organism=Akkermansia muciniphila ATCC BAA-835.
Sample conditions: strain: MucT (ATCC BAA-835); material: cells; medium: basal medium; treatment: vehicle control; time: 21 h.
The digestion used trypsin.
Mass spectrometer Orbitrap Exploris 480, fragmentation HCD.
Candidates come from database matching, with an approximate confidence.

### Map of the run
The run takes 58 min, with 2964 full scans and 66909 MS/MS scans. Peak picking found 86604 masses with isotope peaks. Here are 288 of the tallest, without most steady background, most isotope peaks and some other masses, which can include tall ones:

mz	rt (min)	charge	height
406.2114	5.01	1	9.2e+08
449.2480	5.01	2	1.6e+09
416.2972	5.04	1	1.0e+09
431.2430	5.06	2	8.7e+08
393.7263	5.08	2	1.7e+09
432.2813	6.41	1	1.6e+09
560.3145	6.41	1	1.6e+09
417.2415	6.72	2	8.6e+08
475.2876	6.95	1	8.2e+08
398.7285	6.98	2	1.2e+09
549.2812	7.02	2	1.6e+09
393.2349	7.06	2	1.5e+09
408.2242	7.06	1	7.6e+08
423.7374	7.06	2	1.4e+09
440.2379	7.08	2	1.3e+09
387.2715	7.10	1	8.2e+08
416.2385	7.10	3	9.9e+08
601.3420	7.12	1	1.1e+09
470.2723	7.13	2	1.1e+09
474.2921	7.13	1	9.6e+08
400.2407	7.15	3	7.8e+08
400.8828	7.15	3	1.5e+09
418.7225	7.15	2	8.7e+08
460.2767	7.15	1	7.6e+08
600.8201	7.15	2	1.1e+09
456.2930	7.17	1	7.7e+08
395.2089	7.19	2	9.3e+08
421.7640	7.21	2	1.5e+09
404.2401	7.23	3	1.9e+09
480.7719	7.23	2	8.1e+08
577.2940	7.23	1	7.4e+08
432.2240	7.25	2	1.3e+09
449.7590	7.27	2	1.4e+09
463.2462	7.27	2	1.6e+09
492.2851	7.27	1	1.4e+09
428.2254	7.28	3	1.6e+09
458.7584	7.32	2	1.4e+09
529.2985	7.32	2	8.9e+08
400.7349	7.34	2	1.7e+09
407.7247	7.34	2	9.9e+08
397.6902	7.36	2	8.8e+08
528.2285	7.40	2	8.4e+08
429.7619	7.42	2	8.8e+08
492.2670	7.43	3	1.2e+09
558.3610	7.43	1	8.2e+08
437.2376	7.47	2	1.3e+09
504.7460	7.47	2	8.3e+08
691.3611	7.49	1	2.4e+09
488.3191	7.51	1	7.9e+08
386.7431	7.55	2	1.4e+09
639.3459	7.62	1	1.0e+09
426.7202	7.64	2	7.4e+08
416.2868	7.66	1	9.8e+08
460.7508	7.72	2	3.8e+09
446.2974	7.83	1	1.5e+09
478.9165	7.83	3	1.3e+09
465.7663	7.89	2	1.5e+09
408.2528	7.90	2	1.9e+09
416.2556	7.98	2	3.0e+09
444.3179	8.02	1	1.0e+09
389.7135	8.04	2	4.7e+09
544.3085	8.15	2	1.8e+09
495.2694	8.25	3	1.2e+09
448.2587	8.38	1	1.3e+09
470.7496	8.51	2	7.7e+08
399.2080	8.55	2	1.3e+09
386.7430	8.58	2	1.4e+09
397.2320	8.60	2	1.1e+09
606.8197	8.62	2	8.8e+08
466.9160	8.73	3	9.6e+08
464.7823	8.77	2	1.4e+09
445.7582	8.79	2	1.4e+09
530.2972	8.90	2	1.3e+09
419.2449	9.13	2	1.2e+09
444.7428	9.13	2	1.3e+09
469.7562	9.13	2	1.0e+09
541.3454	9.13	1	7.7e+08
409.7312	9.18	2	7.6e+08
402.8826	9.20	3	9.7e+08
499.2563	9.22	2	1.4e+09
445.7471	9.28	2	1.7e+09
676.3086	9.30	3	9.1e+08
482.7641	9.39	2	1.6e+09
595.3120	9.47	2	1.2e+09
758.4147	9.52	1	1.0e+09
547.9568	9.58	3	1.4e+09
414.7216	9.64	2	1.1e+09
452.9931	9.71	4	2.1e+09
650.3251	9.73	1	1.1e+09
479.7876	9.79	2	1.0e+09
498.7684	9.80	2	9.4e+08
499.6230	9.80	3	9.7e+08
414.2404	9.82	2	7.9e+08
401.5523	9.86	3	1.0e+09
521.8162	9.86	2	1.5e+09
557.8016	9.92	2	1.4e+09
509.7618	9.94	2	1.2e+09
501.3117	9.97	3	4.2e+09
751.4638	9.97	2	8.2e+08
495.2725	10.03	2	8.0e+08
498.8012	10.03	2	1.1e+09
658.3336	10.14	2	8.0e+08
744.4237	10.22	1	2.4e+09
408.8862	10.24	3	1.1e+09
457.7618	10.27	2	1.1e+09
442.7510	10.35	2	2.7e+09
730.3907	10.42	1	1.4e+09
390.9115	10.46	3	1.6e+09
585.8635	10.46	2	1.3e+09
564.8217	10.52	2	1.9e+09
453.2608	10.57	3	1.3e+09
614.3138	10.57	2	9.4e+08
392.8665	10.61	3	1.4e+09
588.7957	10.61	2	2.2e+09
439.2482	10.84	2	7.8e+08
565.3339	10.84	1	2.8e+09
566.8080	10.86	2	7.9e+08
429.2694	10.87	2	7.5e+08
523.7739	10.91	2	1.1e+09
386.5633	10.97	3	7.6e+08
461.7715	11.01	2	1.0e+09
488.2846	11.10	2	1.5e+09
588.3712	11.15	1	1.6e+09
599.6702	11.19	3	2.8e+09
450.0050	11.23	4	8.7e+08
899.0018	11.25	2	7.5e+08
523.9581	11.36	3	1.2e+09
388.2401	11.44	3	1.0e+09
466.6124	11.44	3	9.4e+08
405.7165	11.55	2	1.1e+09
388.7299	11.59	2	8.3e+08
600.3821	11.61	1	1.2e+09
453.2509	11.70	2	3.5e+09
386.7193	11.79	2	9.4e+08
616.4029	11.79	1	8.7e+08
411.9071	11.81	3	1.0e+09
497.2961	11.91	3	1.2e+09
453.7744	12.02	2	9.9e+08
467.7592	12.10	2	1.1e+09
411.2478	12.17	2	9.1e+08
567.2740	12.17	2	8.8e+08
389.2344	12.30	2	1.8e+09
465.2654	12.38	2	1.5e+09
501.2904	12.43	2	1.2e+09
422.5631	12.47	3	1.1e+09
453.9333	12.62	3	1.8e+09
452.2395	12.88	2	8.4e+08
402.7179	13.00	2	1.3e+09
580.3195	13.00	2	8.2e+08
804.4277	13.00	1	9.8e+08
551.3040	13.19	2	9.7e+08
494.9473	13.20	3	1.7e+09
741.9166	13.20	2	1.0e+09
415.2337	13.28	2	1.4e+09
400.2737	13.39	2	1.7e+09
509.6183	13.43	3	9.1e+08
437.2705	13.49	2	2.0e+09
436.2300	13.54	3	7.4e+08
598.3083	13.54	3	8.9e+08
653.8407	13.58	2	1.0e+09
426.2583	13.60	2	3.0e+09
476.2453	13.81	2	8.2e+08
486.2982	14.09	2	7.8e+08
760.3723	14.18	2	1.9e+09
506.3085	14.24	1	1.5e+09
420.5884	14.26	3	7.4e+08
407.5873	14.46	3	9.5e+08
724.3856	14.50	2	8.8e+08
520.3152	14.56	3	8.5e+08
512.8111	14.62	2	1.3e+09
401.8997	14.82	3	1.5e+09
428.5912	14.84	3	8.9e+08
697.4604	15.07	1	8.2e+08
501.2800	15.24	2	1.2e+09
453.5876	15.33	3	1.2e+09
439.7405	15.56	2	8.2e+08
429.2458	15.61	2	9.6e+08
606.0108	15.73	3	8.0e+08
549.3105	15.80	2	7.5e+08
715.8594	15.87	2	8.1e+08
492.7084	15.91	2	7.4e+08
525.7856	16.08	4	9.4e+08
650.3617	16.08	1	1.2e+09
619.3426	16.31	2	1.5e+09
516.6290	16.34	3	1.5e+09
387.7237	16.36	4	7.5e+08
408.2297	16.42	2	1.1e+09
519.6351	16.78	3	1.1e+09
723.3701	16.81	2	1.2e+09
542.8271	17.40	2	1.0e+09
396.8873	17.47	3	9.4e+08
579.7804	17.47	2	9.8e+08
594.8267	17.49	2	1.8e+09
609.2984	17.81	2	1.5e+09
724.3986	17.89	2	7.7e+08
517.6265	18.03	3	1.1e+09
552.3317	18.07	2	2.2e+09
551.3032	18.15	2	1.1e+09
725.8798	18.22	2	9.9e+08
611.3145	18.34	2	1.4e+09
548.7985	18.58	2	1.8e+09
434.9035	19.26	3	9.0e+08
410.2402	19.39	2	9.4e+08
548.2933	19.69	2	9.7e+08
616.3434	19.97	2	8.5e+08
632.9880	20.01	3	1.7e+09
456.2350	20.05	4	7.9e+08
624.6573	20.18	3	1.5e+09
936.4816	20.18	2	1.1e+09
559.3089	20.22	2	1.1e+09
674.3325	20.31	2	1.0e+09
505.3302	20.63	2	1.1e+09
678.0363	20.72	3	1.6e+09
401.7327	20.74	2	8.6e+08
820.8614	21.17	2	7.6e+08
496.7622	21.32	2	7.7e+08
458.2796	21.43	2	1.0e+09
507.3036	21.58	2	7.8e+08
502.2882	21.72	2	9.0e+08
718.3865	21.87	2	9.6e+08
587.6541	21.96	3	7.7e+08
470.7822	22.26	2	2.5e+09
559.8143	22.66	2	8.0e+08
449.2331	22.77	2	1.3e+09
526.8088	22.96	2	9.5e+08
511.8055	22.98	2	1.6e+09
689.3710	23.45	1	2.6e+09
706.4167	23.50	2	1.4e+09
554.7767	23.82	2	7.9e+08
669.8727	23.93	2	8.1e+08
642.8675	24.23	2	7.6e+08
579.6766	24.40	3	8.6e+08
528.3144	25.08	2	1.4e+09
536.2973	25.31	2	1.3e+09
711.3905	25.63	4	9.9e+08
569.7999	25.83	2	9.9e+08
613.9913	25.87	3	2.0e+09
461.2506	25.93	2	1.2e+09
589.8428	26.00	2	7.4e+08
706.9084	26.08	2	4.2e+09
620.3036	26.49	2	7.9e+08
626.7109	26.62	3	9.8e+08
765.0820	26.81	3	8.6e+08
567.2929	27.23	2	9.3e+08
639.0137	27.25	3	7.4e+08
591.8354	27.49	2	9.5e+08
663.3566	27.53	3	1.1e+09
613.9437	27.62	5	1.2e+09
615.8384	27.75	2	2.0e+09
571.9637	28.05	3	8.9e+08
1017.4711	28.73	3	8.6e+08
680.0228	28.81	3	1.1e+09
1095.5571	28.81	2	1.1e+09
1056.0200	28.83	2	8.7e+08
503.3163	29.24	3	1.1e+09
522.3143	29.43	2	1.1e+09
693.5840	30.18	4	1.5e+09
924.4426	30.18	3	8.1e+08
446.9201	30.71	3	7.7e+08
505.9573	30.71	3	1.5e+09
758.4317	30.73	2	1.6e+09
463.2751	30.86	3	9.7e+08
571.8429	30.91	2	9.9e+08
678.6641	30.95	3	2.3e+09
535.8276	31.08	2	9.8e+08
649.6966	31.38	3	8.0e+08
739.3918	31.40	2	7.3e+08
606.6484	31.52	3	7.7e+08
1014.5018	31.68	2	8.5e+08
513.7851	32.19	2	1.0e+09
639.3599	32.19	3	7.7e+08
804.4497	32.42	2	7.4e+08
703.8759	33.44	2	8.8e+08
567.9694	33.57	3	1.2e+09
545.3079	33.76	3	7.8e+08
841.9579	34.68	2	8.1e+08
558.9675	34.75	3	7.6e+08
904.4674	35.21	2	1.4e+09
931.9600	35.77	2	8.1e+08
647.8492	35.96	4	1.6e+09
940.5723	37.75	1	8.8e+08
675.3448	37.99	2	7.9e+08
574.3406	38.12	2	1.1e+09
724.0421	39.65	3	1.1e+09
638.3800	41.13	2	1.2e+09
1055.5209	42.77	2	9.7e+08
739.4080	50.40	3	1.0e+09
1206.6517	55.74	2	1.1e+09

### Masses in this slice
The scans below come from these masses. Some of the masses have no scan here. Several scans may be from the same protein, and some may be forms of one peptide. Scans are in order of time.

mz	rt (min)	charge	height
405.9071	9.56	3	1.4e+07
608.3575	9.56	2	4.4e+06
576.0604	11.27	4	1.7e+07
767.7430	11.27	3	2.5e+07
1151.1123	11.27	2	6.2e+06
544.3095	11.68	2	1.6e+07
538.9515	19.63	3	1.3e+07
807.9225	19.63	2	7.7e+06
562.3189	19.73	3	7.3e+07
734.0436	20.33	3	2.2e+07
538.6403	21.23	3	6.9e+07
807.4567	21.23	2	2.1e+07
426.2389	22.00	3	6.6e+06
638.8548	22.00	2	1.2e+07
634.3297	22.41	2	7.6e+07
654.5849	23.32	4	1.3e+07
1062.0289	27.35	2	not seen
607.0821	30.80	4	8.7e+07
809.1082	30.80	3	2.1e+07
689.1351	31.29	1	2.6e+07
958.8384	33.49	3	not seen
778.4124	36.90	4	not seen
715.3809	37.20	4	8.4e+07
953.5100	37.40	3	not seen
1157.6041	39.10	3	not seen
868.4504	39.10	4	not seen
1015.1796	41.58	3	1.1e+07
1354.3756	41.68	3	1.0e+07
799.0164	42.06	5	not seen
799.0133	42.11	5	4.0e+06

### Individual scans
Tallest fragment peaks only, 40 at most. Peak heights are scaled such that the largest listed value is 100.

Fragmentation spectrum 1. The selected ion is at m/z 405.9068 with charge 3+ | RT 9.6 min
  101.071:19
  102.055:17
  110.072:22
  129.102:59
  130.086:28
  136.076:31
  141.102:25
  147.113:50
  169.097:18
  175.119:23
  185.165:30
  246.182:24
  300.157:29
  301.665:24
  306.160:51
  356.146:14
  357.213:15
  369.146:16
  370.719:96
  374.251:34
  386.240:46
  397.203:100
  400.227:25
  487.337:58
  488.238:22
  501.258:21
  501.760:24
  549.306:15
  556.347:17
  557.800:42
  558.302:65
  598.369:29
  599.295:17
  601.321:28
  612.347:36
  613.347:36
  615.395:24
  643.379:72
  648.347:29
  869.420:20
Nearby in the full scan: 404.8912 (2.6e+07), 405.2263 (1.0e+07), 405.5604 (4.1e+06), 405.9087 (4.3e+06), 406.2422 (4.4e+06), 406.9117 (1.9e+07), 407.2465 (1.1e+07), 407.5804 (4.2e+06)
Fragment assignments: 147.113 y1 +K | 374.251 y3 +AR | 487.337 y4 +I | 615.395 y5 +Q | 488.238 b4 | 601.321 b5 +L | 129.102 y1-H2O | 130.086 y1-NH3 | 598.369 y5-NH3 | 400.227 precursor-NH3(3+) | 101.071 immonium Q | 102.055 immonium E
Rank 1: KETELQIARK - 99%

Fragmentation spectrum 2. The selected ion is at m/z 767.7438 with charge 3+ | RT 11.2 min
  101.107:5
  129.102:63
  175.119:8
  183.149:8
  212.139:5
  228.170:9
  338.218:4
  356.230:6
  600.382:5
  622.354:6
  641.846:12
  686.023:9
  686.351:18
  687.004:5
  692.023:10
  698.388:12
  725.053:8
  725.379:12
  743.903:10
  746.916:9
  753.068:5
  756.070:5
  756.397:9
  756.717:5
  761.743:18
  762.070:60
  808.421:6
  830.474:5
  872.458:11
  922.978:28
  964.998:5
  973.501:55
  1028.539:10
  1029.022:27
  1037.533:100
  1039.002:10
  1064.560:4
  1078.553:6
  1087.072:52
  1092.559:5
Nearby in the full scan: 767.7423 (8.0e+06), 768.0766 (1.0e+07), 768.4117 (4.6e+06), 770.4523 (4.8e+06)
Fragment assignments: 175.119 y1 +R | 600.382 y5 | 830.474 y7 +TE | 622.354 y10(2+) +RKE | 743.903 y12(2+) +NE | 808.421 y13(2+) +E | 872.458 y14(2+) +Q | 922.978 y15(2+) +T | 973.501 y16(2+) +T | 1037.533 y17(2+) +Q | 692.023 y17(3+) | 1087.072 y18(2+) +V | 228.170 b2 +KV | 356.230 b3 +Q | 1028.539 b17(2+) | 964.998 y16-NH3(2+) | 1029.022 y17-NH3(2+) | 1078.553 y18-NH3(2+) | 338.218 b3-H2O | 101.107 a1 | 761.743 precursor-H2O(3+) | 762.070 precursor-NH3(3+)
Rank 1: KVQTTQENERKETELQIAR - 99%

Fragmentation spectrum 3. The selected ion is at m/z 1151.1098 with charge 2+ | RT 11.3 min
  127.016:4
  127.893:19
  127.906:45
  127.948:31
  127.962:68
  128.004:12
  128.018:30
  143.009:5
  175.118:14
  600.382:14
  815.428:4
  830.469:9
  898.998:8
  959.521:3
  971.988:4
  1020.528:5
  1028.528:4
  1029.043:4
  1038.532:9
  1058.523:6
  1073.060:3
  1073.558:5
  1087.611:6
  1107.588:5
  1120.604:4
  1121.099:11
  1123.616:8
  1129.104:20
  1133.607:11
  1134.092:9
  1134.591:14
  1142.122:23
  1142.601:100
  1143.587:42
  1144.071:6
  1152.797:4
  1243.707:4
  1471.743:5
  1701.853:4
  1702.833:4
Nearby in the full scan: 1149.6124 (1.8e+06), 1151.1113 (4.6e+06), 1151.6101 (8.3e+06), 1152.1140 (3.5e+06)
The same neutral mass as scan 2, in a different charge state and at about the same time. The peaks in common include scan 2's b17(2+), y1, y5 and y7.
Fragment assignments: 175.118 y1 +R | 600.382 y5 | 830.469 y7 +TE | 959.521 y8 +E | 1087.611 y9 +K | 1243.707 y10 +R | 815.428 b7 | 1058.523 b9 +NE | 1471.743 b12 +RKE | 1701.853 b14 +TE | 971.988 b16(2+) +LQ | 1028.528 b17(2+) +I | 1142.122 precursor-H2O(2+) | 1142.601 precursor-NH3(2+)
Rank 1: KVQTTQENERKETELQIAR - 99%

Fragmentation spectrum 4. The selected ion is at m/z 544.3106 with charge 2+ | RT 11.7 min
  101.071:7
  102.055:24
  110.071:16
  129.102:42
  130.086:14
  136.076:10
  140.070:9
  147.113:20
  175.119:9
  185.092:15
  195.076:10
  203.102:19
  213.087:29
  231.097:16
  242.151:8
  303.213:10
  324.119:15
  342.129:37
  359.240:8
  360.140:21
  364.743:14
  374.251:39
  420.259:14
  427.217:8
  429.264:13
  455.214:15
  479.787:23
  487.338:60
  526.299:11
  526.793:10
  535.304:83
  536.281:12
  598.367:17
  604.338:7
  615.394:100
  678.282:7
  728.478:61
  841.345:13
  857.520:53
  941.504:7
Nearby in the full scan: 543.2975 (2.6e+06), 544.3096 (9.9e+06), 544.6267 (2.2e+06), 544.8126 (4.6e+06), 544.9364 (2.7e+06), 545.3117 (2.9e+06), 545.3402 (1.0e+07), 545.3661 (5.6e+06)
Relative to scan 1, the neutral mass is about 128.09 Da lighter. Recurring here: that scan's y1, y3, y4 and y5. Shifted by that mass: scan 1's b4 to 360.140 (b3 here).
Fragment assignments: 147.113 y1 +K | 303.213 y2 +R | 374.251 y3 +A | 487.338 y4 +I | 615.394 y5 +Q | 728.478 y6 +L | 364.743 y6(2+) | 857.520 y7 +E | 429.264 y7(2+) | 479.787 y8(2+) +T | 231.097 b2 +ET | 360.140 b3 +E | 941.504 b8 | 129.102 y1-H2O | 130.086 y1-NH3 | 598.367 y5-NH3 | 420.259 y7-H2O(2+) | 213.087 b2-H2O | 342.129 b3-H2O | 455.214 b4-H2O | 102.055 a1 | 203.102 a2 | 535.304 precursor-H2O(2+) | 242.151 internal LQ | 101.071 immonium Q
Rank 1: ETELQIARK - 99%

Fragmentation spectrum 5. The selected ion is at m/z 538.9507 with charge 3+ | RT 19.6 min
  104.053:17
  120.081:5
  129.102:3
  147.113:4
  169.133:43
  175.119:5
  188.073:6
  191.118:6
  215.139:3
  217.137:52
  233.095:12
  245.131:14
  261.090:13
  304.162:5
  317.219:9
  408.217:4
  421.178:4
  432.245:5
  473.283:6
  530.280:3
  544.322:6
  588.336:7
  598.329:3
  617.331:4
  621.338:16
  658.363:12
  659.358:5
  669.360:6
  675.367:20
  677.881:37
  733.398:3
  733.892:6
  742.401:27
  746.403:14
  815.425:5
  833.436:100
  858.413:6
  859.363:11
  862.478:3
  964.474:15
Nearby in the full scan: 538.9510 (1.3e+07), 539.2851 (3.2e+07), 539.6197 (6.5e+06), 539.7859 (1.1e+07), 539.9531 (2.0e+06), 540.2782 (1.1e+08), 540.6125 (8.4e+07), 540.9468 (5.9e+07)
Fragment assignments: 175.119 y1 +R | 473.283 y4 +NLA | 544.322 y5 +A | 658.363 y6 +N | 621.338 y11(2+) | 677.881 y12(2+) +I | 742.401 y13(2+) +E | 261.090 b2 +ME | 858.413 b7 | 733.398 y13-H2O(2+) | 733.892 y13-NH3(2+) | 233.095 a2 | 104.053 immonium M
Rank 1: MEIARQEVNANLAR - 99%

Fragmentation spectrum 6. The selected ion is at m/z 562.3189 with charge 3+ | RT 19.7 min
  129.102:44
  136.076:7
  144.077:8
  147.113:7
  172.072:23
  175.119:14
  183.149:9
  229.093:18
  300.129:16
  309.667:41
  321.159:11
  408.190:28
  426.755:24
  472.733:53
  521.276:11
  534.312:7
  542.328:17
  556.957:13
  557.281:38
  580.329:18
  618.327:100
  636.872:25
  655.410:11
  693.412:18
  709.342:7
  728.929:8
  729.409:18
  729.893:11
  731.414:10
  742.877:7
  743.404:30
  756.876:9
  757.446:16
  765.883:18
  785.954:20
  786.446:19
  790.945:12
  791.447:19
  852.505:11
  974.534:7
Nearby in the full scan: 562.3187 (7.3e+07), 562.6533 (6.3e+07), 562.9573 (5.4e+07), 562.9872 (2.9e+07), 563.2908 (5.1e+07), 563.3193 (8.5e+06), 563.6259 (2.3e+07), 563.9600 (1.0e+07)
Fragment assignments: 147.113 y1 +K | 321.159 y2 +C[Propionamide] | 408.190 y3 +S | 521.276 y4 +I | 618.327 y5 +P | 309.667 y5(2+) | 731.414 y6 +L | 974.534 y8 +DK | 580.329 y10(2+) +GK | 636.872 y11(2+) +L | 693.412 y12(2+) +I | 728.929 y13(2+) +A | 757.446 y14(2+) +G | 785.954 y15(2+) +G | 172.072 b2 +NG | 229.093 b3 +G | 300.129 b4 +A | 534.312 b11(2+) | 129.102 y1-H2O | 144.077 a2
Rank 1: NGGAILGKDKLPISC[Propionamide]K - 90%

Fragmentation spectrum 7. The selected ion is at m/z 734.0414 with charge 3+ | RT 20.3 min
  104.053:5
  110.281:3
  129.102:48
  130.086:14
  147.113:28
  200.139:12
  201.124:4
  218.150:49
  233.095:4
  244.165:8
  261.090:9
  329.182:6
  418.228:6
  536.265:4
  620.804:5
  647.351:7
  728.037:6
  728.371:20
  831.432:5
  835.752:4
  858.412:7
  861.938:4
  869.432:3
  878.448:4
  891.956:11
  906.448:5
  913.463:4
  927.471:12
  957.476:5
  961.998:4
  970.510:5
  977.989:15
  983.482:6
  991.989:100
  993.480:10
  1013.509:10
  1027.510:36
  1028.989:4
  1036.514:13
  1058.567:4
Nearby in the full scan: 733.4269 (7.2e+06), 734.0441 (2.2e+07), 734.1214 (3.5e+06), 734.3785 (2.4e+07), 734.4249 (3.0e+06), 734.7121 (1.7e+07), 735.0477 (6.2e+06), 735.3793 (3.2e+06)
Compared with scan 5, this peptide measures about 585.27 Da heavier. Shared peaks include scan 5's b2 and b7. Moved by the same mass, divided by the ion's charge: that scan's y4 to 1058.567 (y10 here), y12(2+) to 970.510 (y18(2+) here).
Fragment assignments: 147.113 y1 +K | 218.150 y2 +A | 418.228 y4 +AE | 831.432 y8 | 1058.567 y10 +NL | 878.448 y16(2+) | 970.510 y18(2+) +IA | 647.351 y18(3+) | 261.090 b2 +ME | 858.412 b7 | 957.476 b8 +V | 536.265 b9(2+) +N | 891.956 b16(2+) | 927.471 b17(2+) +A | 991.989 b18(2+) +E | 1027.510 b19(2+) +A | 129.102 y1-H2O | 130.086 y1-NH3 | 200.139 y2-H2O | 201.124 y2-NH3 | 329.182 y3-H2O | 961.998 y18-NH3(2+) | 983.482 b18-NH3(2+) | 233.095 a2 | 728.037 precursor-H2O(3+) | 728.371 precursor-NH3(3+) | 104.053 immonium M
Rank 1: MEIARQEVNANLARGEAEAK - 99%

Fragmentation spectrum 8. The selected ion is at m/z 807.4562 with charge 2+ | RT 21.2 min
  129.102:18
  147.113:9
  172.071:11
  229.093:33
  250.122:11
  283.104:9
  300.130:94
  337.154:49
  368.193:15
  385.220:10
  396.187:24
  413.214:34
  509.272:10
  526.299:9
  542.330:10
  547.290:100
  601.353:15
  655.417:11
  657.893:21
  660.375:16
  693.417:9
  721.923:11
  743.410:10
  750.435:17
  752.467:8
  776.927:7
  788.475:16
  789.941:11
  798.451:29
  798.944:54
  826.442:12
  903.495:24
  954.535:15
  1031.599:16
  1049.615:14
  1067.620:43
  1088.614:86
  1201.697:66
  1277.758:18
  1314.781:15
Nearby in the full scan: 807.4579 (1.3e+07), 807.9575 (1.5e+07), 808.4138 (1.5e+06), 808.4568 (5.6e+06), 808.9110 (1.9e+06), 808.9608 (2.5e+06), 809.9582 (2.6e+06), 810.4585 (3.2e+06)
Relative to scan 6, this peptide measures about 71.04 Da lighter. Recurring here: scan 6's b2, b3, b4 and y1. Moved by the same mass: scan 6's y2 to 250.122, y3 to 337.154, y5 to 547.290, y6 to 660.375, y8 to 903.495.
Fragment assignments: 147.113 y1 +K | 250.122 y2 +C | 337.154 y3 +S | 547.290 y5 +PI | 660.375 y6 +L | 788.475 y7 +K | 903.495 y8 +D | 1031.599 y9 +K | 1088.614 y10 +G | 1201.697 y11 +L | 601.353 y11(2+) | 1314.781 y12 +I | 657.893 y12(2+) | 693.417 y13(2+) +A | 721.923 y14(2+) +G | 750.435 y15(2+) +G | 172.071 b2 +NG | 229.093 b3 +G | 300.130 b4 +A | 413.214 b5 +I | 526.299 b6 +L | 826.442 b9 +GKD | 954.535 b10 +K | 1067.620 b11 +L | 1277.758 b13 +PI | 129.102 y1-H2O | 283.104 b4-NH3 | 396.187 b5-NH3 | 509.272 b6-NH3 | 1049.615 b11-H2O | 385.220 a5 | 798.451 precursor-H2O(2+) | 798.944 precursor-NH3(2+)
Rank 1: NGGAILGKDKLPISCK - 99%

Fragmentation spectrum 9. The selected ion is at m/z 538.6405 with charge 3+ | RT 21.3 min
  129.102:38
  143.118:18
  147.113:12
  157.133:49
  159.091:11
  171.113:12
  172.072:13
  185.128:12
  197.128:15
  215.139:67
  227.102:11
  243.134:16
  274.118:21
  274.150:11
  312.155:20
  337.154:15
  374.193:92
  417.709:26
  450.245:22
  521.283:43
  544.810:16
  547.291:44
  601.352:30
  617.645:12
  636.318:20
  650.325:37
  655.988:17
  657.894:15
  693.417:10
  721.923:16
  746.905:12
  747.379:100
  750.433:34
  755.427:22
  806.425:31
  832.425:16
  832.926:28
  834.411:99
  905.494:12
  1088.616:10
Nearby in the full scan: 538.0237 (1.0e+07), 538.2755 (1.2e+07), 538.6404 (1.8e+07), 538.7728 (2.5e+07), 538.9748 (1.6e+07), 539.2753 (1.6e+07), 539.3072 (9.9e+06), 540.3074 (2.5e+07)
Same neutral mass as scan 8, in a different charge state and at about the same time. The peaks in common include that scan's y3, y5, y10, y11(2+), y12(2+), y13(2+), y14(2+) and y15(2+).
Fragment assignments: 147.113 y1 +K | 337.154 y3 +SC | 547.291 y5 +PI | 274.150 y5(2+) | 1088.616 y10 | 544.810 y10(2+) | 601.352 y11(2+) +L | 657.894 y12(2+) +I | 693.417 y13(2+) +A | 721.923 y14(2+) +G | 750.433 y15(2+) +G | 172.072 b2 +NG | 129.102 y1-H2O
Rank 1: NGGAILGKDKLPISCK - 99%
Looks chimeric with: EISPEAFQR (2+, m/z 538.77): 243.134 b2 | 450.245 y3 | 521.283 y4 | 650.325 y5 | 747.379 y6 | 834.411 y7

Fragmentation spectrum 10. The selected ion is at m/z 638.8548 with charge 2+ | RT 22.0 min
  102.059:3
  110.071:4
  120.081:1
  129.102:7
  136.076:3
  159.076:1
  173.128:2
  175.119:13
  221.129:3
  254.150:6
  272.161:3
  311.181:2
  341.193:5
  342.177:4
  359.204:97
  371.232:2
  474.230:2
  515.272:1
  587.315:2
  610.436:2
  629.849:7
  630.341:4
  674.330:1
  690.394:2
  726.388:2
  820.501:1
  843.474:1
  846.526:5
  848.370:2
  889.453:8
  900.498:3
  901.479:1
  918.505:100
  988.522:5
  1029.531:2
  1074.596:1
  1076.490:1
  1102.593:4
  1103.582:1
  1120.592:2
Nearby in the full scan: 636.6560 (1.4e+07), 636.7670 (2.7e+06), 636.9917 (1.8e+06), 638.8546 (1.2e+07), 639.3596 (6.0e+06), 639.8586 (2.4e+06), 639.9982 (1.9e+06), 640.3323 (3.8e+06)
Fragment assignments: 175.119 y1 +R | 359.204 y3 +PS | 474.230 y4 +D | 587.315 y5 +L | 159.076 b2 +AS | 272.161 b3 +L | 371.232 b4 +V | 690.394 b6 +YR | 918.505 b8 +LD | 1102.593 b10 +PS | 341.193 y3-H2O | 342.177 y3-NH3 | 726.388 y6-NH3 | 889.453 y7-NH3 | 988.522 y8-NH3 | 254.150 b3-H2O | 900.498 b8-H2O | 901.479 b8-NH3 | 1074.596 a10 | 629.849 precursor-H2O(2+) | 630.341 precursor-NH3(2+) | 136.076 immonium Y
Rank 1: ASLVYRLDPSR - 99%

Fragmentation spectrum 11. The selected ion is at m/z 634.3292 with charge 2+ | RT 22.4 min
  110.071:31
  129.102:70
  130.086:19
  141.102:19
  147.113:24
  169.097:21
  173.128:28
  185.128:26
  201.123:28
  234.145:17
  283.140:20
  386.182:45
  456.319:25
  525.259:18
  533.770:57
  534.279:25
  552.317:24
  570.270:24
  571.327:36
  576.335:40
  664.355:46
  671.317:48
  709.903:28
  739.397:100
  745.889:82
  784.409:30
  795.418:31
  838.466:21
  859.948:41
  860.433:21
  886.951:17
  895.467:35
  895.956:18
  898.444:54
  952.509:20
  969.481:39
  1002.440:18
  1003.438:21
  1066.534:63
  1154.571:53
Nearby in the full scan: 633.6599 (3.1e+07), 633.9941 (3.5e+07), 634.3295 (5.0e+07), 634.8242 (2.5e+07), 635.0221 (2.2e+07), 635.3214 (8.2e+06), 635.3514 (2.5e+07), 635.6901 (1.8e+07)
Fragment assignments: 147.113 y1 +K | 234.145 y2 +S | 576.335 y5 +TQL | 739.397 y6 +Y | 838.466 y7 +V | 952.509 y8 +N | 1154.571 y10 +SD | 201.123 b2 +IS | 129.102 y1-H2O | 130.086 y1-NH3 | 173.128 a2
Rank 1: ISDNVYTQLSK - 99%
Looks chimeric with: TTPANLTYMTR (2+, m/z 634.82): 570.270 y4 | 671.317 y5 | 898.444 y7 | 969.481 y8 | 1066.534 y9

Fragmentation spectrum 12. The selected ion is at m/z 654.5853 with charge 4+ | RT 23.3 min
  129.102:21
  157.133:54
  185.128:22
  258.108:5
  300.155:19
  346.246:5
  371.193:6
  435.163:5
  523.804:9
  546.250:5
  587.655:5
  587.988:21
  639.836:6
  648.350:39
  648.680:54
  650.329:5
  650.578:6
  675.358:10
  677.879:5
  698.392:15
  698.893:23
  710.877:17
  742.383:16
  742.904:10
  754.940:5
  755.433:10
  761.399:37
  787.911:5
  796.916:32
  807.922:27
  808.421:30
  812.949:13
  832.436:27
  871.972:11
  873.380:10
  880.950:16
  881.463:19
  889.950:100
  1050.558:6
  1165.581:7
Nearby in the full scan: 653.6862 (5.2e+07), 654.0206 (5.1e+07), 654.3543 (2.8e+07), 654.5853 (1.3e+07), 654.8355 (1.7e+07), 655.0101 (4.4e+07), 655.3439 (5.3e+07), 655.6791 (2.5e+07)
Fragment assignments: 677.879 y12(2+) | 807.922 y14(2+) +ME | 871.972 y15(2+) +K | 873.380 b9 | 650.329 precursor-NH3(4+) | 650.578 precursor-NH3(4+) M+1
Rank 1: ARGEAEGAMKMEIARQEVNANLAR - 60%
Looks chimeric with: ALDAATAALDNKFAEDKAK (3+, m/z 655.01): 185.128 b2 | 300.155 b3 | 346.246 y3 | 371.193 b4 | 808.421 y7 | 1050.558 y9 | 1165.581 y10

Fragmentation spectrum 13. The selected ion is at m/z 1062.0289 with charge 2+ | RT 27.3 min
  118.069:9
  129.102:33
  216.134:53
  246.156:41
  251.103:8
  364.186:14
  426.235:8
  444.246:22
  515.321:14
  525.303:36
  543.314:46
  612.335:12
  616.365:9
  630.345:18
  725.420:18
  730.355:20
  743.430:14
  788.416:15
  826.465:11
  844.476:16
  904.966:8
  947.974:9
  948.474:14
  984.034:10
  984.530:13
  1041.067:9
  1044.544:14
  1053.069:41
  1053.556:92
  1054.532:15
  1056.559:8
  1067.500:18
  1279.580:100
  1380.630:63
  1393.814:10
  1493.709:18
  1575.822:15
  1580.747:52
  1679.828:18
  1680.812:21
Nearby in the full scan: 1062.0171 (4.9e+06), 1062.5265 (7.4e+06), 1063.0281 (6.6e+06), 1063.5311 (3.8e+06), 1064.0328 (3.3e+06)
Fragment assignments: 246.156 y2 +AR | 1067.500 y9 | 1279.580 y11 +PD | 1380.630 y12 +T | 1493.709 y13 +I | 1580.747 y14 +S | 947.974 y17(2+) +SKV | 444.246 b4 | 543.314 b5 +V | 630.345 b6 +S | 743.430 b7 +I | 844.476 b8 +T | 1056.559 b10 +PD | 426.235 b4-H2O | 525.303 b5-H2O | 612.335 b6-H2O | 725.420 b7-H2O | 826.465 b8-H2O | 515.321 a5 | 216.134 internal SK | 948.474 y17(2+) M+1
Rank 1: EVSKVSITPDTTVEEFDAR - 90%

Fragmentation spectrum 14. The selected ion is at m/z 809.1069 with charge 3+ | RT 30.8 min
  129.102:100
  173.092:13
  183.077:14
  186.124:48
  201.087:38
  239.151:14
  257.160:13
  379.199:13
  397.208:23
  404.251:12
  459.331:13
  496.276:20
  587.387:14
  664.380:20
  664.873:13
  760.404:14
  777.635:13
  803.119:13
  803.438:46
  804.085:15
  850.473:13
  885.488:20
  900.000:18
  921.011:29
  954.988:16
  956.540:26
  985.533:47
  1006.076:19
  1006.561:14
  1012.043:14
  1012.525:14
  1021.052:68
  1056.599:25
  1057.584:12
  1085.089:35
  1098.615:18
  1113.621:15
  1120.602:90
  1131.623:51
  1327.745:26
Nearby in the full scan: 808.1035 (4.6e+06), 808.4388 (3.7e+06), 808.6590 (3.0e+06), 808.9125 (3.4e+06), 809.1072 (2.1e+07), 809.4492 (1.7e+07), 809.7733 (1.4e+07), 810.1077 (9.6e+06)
Fragment assignments: 404.251 y3 +KEK | 885.488 y17(2+) | 921.011 y18(2+) +A | 985.533 y19(2+) +E | 1021.052 y20(2+) +A | 1085.089 y21(2+) +Q | 1120.602 y22(2+) +A | 186.124 b2 +GK | 257.160 b3 +A | 954.988 b20(2+) | 129.102 y1-H2O | 1012.043 y20-H2O(2+) | 1012.525 y20-NH3(2+) | 239.151 b3-H2O | 803.438 precursor-NH3(3+) | 173.092 internal AE-CO | 183.077 internal AE-H2O | 201.087 internal AE
Rank 1: GKAQAEAALEAARAEAEGLALKEK - 90%

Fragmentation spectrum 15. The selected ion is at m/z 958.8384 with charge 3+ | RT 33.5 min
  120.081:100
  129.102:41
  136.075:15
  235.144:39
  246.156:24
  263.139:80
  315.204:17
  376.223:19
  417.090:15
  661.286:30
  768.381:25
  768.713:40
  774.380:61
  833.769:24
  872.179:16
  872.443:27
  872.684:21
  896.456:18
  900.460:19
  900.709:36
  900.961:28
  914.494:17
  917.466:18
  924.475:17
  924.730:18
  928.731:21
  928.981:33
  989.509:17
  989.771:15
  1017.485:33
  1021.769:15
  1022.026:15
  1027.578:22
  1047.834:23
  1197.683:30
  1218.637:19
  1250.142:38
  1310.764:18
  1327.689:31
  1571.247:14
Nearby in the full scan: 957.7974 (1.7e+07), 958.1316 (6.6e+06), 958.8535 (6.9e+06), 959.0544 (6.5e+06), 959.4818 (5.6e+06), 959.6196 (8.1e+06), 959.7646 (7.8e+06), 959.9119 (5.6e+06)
Fragment assignments: 315.204 y3 +PAK | 914.494 y8 | 1027.578 y9 +L | 1197.683 y11 +GI | 1310.764 y12 +L | 1250.142 y24(2+) | 833.769 y24(3+) | 263.139 b2 +VY | 376.223 b3 +L | 129.102 y1-H2O | 235.144 a2 | 136.075 immonium Y
Rank 1: VYLPSGKDAEGNM[Oxidation]SVLGILNLDKEPAK - 90%

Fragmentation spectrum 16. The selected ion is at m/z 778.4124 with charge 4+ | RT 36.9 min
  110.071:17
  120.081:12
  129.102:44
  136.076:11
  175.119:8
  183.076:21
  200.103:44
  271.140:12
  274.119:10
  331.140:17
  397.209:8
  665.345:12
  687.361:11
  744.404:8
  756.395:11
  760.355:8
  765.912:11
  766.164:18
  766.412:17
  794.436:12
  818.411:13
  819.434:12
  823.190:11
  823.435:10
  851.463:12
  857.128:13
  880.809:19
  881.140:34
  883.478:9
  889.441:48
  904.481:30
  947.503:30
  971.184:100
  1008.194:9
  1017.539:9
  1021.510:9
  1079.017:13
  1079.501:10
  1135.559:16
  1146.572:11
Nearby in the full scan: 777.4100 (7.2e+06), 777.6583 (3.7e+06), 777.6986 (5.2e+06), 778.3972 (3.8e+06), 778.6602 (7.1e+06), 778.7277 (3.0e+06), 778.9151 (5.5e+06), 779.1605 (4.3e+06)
Fragment assignments: 175.119 y1 +R | 687.361 y6 | 818.411 y7 +M | 889.441 y8 +A | 1017.539 y9 +K | 1146.572 y10 +E | 819.434 y23(3+) | 857.128 y24(3+) +L | 880.809 y25(3+) +A | 904.481 y26(3+) +A | 947.503 y27(3+) +E | 971.184 y28(3+) +A | 200.103 b2 +AQ | 271.140 b3 +A | 183.076 b2-NH3 | 881.140 y25(3+) M+1
Rank 1: AQAEAALEAARAEAEGLALKEKAMGPNMLR - 90%

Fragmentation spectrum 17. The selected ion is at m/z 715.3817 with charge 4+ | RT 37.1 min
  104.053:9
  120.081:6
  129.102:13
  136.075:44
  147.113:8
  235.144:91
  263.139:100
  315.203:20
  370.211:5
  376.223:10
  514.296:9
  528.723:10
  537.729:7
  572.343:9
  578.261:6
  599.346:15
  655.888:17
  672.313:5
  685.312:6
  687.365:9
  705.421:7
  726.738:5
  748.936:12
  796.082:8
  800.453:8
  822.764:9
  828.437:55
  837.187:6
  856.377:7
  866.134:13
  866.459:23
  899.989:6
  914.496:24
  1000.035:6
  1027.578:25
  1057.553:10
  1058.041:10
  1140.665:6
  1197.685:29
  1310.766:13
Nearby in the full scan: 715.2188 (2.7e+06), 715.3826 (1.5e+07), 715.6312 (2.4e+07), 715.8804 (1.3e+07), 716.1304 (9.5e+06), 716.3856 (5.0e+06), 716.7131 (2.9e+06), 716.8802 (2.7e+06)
Compared with scan 15, this peptide measures about 16.00 Da lighter. The peaks in common include scan 15's b2, b3, y3, y8, y9, y11 and y12. Shifted by that mass, divided by the ion's charge: that scan's y24(3+) to 828.437.
Fragment assignments: 147.113 y1 +K | 315.203 y3 +PA | 572.343 y5 +KE | 687.365 y6 +D | 800.453 y7 +L | 914.496 y8 +N | 1027.578 y9 +L | 514.296 y9(2+) | 1140.665 y10 +I | 1197.685 y11 +G | 599.346 y11(2+) | 1310.766 y12 +L | 655.888 y12(2+) | 705.421 y13(2+) +V | 748.936 y14(2+) +S | 899.989 y17(2+) +GNM | 1000.035 y19(2+) +AE | 1057.553 y20(2+) +D | 796.082 y23(3+) +SGK | 828.437 y24(3+) +P | 866.134 y25(3+) +L | 263.139 b2 +VY | 376.223 b3 +L | 129.102 y1-H2O | 235.144 a2 | 370.211 internal PSGK | 104.053 immonium M | 136.075 immonium Y
Rank 1: VYLPSGKDAEGNMSVLGILNLDKEPAK - 99%

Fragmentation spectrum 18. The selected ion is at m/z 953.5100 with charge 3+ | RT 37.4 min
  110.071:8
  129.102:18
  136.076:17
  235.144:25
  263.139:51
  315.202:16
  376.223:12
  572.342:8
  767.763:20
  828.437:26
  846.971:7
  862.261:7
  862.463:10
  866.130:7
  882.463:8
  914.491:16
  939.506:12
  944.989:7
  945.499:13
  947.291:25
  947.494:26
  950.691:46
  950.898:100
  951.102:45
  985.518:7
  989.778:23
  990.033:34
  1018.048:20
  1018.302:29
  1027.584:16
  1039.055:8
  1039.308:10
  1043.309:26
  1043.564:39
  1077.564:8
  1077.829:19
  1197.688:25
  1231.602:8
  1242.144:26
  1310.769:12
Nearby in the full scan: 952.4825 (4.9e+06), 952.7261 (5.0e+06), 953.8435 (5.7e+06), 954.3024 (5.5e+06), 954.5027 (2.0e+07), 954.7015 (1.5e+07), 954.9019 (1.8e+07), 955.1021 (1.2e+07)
The same neutral mass as scan 17, at another charge and at about the same time. Recurring here: scan 17's y3, y5, y8, y9, y11, y12, y24(3+) and y25(3+).
Fragment assignments: 315.202 y3 +PAK | 572.342 y5 +KE | 914.491 y8 +NLD | 1027.584 y9 +L | 1197.688 y11 +GI | 1310.769 y12 +L | 1242.144 y24(2+) | 828.437 y24(3+) | 866.130 y25(3+) +L | 263.139 b2 +VY | 376.223 b3 +L | 1231.602 b12 | 129.102 y1-H2O | 1077.564 b21-H2O(2+) | 235.144 a2 | 947.494 precursor-H2O(3+) | 136.076 immonium Y
Rank 1: VYLPSGKDAEGNMSVLGILNLDKEPAK - 90%

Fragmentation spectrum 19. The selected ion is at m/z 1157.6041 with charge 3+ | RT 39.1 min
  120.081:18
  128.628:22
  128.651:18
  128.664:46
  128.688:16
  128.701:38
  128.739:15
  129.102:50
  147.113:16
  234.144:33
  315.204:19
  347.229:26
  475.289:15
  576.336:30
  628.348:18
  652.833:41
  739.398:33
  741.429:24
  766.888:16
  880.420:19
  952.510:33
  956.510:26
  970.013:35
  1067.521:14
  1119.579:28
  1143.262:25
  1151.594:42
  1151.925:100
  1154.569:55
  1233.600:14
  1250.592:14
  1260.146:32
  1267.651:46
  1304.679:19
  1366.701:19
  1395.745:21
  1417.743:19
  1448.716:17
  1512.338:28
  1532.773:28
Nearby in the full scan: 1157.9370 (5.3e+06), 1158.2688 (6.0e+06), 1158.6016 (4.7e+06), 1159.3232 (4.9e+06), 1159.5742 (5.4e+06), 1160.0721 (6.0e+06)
Compared with scan 11, the neutral mass is about 2203.15 Da heavier. Recurring here: scan 11's y1, y2, y5, y6, y8 and y10.
Fragment assignments: 147.113 y1 +K | 234.144 y2 +S | 347.229 y3 +L | 475.289 y4 +Q | 576.336 y5 +T | 739.398 y6 +Y | 952.510 y8 +NV | 1154.569 y10 +SD | 1267.651 y11 +I | 1395.745 y12 +K | 970.013 y18(2+) | 628.348 b6 | 741.429 b7 +L | 956.510 b9 +SQ | 1119.579 b10 +Y | 652.833 b12(2+) +NA | 1417.743 b13 +L | 1532.773 b14 +D | 766.888 b14(2+) | 1260.146 b24(2+) | 1366.701 b26(2+) +NV | 129.102 y1-H2O | 1151.594 precursor-H2O(3+) | 1151.925 precursor-NH3(3+)
Rank 1: TAVRAELSQYNALDASGSLQKISDNVYTQLSK - 99%

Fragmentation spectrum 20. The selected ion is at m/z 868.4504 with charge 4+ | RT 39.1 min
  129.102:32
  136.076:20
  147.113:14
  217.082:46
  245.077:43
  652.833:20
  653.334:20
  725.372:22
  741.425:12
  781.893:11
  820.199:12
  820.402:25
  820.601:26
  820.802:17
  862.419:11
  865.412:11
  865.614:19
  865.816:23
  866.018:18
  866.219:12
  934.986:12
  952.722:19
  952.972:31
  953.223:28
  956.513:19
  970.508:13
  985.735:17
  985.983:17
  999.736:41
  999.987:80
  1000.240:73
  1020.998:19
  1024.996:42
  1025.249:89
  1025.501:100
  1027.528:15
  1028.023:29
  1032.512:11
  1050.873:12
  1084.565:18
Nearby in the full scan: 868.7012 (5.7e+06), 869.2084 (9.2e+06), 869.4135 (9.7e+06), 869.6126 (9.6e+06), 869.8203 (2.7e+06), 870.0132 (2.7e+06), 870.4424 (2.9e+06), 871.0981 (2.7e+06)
The same neutral mass as scan 19, at another charge and at about the same time. Shared peaks include that scan's b7, b9, b12(2+) and y1.
Fragment assignments: 147.113 y1 +K | 1027.528 y19(2+) | 741.425 b7 | 956.513 b9 +SQ | 652.833 b12(2+) +YNA | 129.102 y1-H2O | 136.076 immonium Y | 653.334 b12(2+) M+1 | 1028.023 y19(2+) M+1
Rank 1: TAVRAELSQYNALDASGSLQKISDNVYTQLSK - 60%

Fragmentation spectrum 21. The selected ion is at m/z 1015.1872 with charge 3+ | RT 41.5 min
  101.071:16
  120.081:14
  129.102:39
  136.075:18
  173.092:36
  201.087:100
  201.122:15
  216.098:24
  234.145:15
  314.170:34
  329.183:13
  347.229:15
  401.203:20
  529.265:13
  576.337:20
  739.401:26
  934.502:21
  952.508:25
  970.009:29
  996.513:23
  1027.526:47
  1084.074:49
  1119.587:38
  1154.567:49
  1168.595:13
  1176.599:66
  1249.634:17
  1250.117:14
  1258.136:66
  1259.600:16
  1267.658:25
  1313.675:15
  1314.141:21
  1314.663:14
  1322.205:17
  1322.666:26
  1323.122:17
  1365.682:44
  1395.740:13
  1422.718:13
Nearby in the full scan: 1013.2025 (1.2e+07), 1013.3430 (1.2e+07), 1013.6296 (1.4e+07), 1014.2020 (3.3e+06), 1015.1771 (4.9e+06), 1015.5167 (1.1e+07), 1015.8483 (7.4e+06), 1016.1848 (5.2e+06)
Relative to scan 19, the neutral mass is about 427.25 Da lighter. Recurring here: that scan's y3, y5, y6, y8, y10, y11, y12 and y18(2+). Moved by the same mass: that scan's b7 to 314.170 (b3 here), b9 to 529.265 (b5 here).
Fragment assignments: 234.145 y2 +SK | 347.229 y3 +L | 576.337 y5 +TQ | 739.401 y6 +Y | 952.508 y8 +NV | 1154.567 y10 +SD | 1267.658 y11 +I | 1395.740 y12 +K | 934.502 y17(2+) | 970.009 y18(2+) +A | 1027.526 y19(2+) +D | 1084.074 y20(2+) +L | 1119.587 y21(2+) +A | 1176.599 y22(2+) +N | 1258.136 y23(2+) +Y | 1365.682 y25(2+) +SQ | 201.087 b2 +AE | 314.170 b3 +L | 401.203 b4 +S | 529.265 b5 +Q | 129.102 y1-H2O | 1249.634 y11-H2O | 173.092 a2 | 201.122 internal LS | 216.098 internal SQ | 329.183 internal LSQ | 101.071 immonium Q | 136.075 immonium Y
Rank 1: AELSQYNALDASGSLQKISDNVYTQLSK - 90%

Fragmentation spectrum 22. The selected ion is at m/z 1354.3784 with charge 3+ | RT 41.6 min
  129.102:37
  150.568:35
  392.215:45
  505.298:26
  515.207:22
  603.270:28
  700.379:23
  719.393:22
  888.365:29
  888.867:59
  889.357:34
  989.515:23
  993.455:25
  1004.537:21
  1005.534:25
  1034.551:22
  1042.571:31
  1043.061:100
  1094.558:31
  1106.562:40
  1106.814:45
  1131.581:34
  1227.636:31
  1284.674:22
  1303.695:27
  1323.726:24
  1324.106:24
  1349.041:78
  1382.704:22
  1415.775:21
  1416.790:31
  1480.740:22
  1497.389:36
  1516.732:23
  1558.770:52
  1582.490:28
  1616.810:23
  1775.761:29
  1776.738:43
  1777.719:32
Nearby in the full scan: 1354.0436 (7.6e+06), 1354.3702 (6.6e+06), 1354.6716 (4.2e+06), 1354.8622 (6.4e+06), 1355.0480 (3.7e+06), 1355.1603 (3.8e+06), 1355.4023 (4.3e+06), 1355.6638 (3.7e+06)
Fragment assignments: nothing assigned
Rank 1: no confident match

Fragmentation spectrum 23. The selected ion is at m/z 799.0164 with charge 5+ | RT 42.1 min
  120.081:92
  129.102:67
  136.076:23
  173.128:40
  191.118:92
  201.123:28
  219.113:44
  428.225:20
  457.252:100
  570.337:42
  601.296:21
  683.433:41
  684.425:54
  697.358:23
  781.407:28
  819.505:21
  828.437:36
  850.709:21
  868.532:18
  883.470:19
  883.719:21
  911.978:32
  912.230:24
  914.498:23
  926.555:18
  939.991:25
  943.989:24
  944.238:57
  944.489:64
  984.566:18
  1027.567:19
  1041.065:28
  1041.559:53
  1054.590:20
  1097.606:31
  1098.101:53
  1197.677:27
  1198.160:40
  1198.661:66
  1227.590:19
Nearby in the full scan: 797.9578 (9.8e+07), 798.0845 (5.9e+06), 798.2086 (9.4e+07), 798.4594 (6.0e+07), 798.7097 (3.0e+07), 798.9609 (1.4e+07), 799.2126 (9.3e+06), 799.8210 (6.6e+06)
Relative to scan 18, this peptide measures about 1132.54 Da heavier. The peaks in common include scan 18's y8, y9, y11 and y24(3+).
Fragment assignments: 914.498 y8 | 1027.567 y9 +L | 1197.677 y11 +GI | 828.437 y24(3+) | 219.113 b2 +AF | 129.102 y1-H2O | 201.123 y2-NH3 | 191.118 a2 | 428.225 internal NNAK | 120.081 immonium F | 136.076 immonium Y
Rank 1: AFENMLNNAKVYLPSGKDAEGNMSVLGILNLDKEPAK - 60%

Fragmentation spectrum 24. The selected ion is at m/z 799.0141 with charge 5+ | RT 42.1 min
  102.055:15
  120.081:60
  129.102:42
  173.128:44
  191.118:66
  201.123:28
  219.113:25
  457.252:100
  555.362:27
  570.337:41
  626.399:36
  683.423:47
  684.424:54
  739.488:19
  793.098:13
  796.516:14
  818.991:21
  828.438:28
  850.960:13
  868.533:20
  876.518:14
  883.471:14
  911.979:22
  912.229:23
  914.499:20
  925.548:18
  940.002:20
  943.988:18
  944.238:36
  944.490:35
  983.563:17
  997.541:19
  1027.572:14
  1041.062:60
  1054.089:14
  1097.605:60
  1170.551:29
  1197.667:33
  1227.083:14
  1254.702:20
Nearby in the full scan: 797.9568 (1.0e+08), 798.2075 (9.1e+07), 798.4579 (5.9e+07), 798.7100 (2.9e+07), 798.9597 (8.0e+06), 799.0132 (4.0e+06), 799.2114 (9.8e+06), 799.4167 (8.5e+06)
Against scan 18, the neutral mass is about 1132.53 Da heavier. The peaks in common include that scan's y8, y9, y11 and y24(3+).
Fragment assignments: 914.499 y8 | 1027.572 y9 +L | 1197.667 y11 +GI | 828.438 y24(3+) | 219.113 b2 +AF | 129.102 y1-H2O | 201.123 y2-NH3 | 191.118 a2 | 102.055 immonium E | 120.081 immonium F
Rank 1: AFENMLNNAKVYLPSGKDAEGNMSVLGILNLDKEPAK - 60%
Looks chimeric with: KLSDILLGEKIPLDVVNEQTGEIIIPANR (4+, m/z 797.70): 457.252 y4 | 570.337 y5 | 683.423 y6 | 925.548 y8

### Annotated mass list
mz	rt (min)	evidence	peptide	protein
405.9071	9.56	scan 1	KETELQIARK	Band 7 protein (B2URB5)
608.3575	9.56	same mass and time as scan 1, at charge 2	KETELQIARK	Band 7 protein (B2URB5)
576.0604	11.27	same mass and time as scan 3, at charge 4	KVQTTQENERKETELQIAR	Band 7 protein (B2URB5)
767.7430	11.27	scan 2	KVQTTQENERKETELQIAR	Band 7 protein (B2URB5)
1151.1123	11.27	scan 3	KVQTTQENERKETELQIAR	Band 7 protein (B2URB5)
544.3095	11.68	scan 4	ETELQIARK	Band 7 protein (B2URB5)
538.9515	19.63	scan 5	MEIARQEVNANLAR	Band 7 protein (B2URB5)
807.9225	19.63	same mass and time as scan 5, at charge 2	MEIARQEVNANLAR	Band 7 protein (B2URB5)
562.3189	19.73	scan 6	NGGAILGKDKLPISC[Propionamide]K	Band 7 protein (B2URB5)
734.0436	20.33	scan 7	MEIARQEVNANLARGEAEAK	Band 7 protein (B2URB5)
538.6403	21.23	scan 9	NGGAILGKDKLPISCK	Band 7 protein (B2URB5)
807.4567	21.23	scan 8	NGGAILGKDKLPISCK	Band 7 protein (B2URB5)
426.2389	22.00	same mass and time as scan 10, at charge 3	ASLVYRLDPSR	Band 7 protein (B2URB5)
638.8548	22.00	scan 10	ASLVYRLDPSR	Band 7 protein (B2URB5)
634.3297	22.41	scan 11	ISDNVYTQLSK	Band 7 protein (B2URB5)
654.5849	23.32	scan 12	ARGEAEGAMKMEIARQEVNANLAR (uncertain)	Band 7 protein (B2URB5), if the peptide is right
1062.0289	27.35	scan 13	EVSKVSITPDTTVEEFDAR	Band 7 protein (B2URB5)
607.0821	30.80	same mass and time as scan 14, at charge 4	GKAQAEAALEAARAEAEGLALKEK	Band 7 protein (B2URB5)
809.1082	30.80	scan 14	GKAQAEAALEAARAEAEGLALKEK	Band 7 protein (B2URB5)
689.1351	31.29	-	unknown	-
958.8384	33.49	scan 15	VYLPSGKDAEGNM[Oxidation]SVLGILNLDKEPAK	Band 7 protein (B2URB5)
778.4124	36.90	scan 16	AQAEAALEAARAEAEGLALKEKAMGPNMLR	Band 7 protein (B2URB5)
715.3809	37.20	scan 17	VYLPSGKDAEGNMSVLGILNLDKEPAK	Band 7 protein (B2URB5)
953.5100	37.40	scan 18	VYLPSGKDAEGNMSVLGILNLDKEPAK	Band 7 protein (B2URB5)
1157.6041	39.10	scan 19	TAVRAELSQYNALDASGSLQKISDNVYTQLSK	Band 7 protein (B2URB5)
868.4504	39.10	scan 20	TAVRAELSQYNALDASGSLQKISDNVYTQLSK (uncertain)	Band 7 protein (B2URB5), if the peptide is right
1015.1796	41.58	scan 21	AELSQYNALDASGSLQKISDNVYTQLSK	Band 7 protein (B2URB5)
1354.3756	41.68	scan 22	unknown	-
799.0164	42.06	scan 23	AFENMLNNAKVYLPSGKDAEGNMSVLGILNLDKEPAK (uncertain)	Band 7 protein (B2URB5), if the peptide is right
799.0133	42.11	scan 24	AFENMLNNAKVYLPSGKDAEGNMSVLGILNLDKEPAK (uncertain)	Band 7 protein (B2URB5), if the peptide is right

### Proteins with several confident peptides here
- Scans 1, 2, 3, 4, 5, 6, 7, 8, 9, 10, 11, 13, 14, 15, 16, 17, 18, 19 and 21: 14 peptides of Band 7 protein (Amuc_1175, B2URB5). These scans cover residues 72-117, 158-189, 219-238, 255-274, 280-311 and 324-350 of its 350 residues. Scans 12, 20, 23 and 24 may belong here too.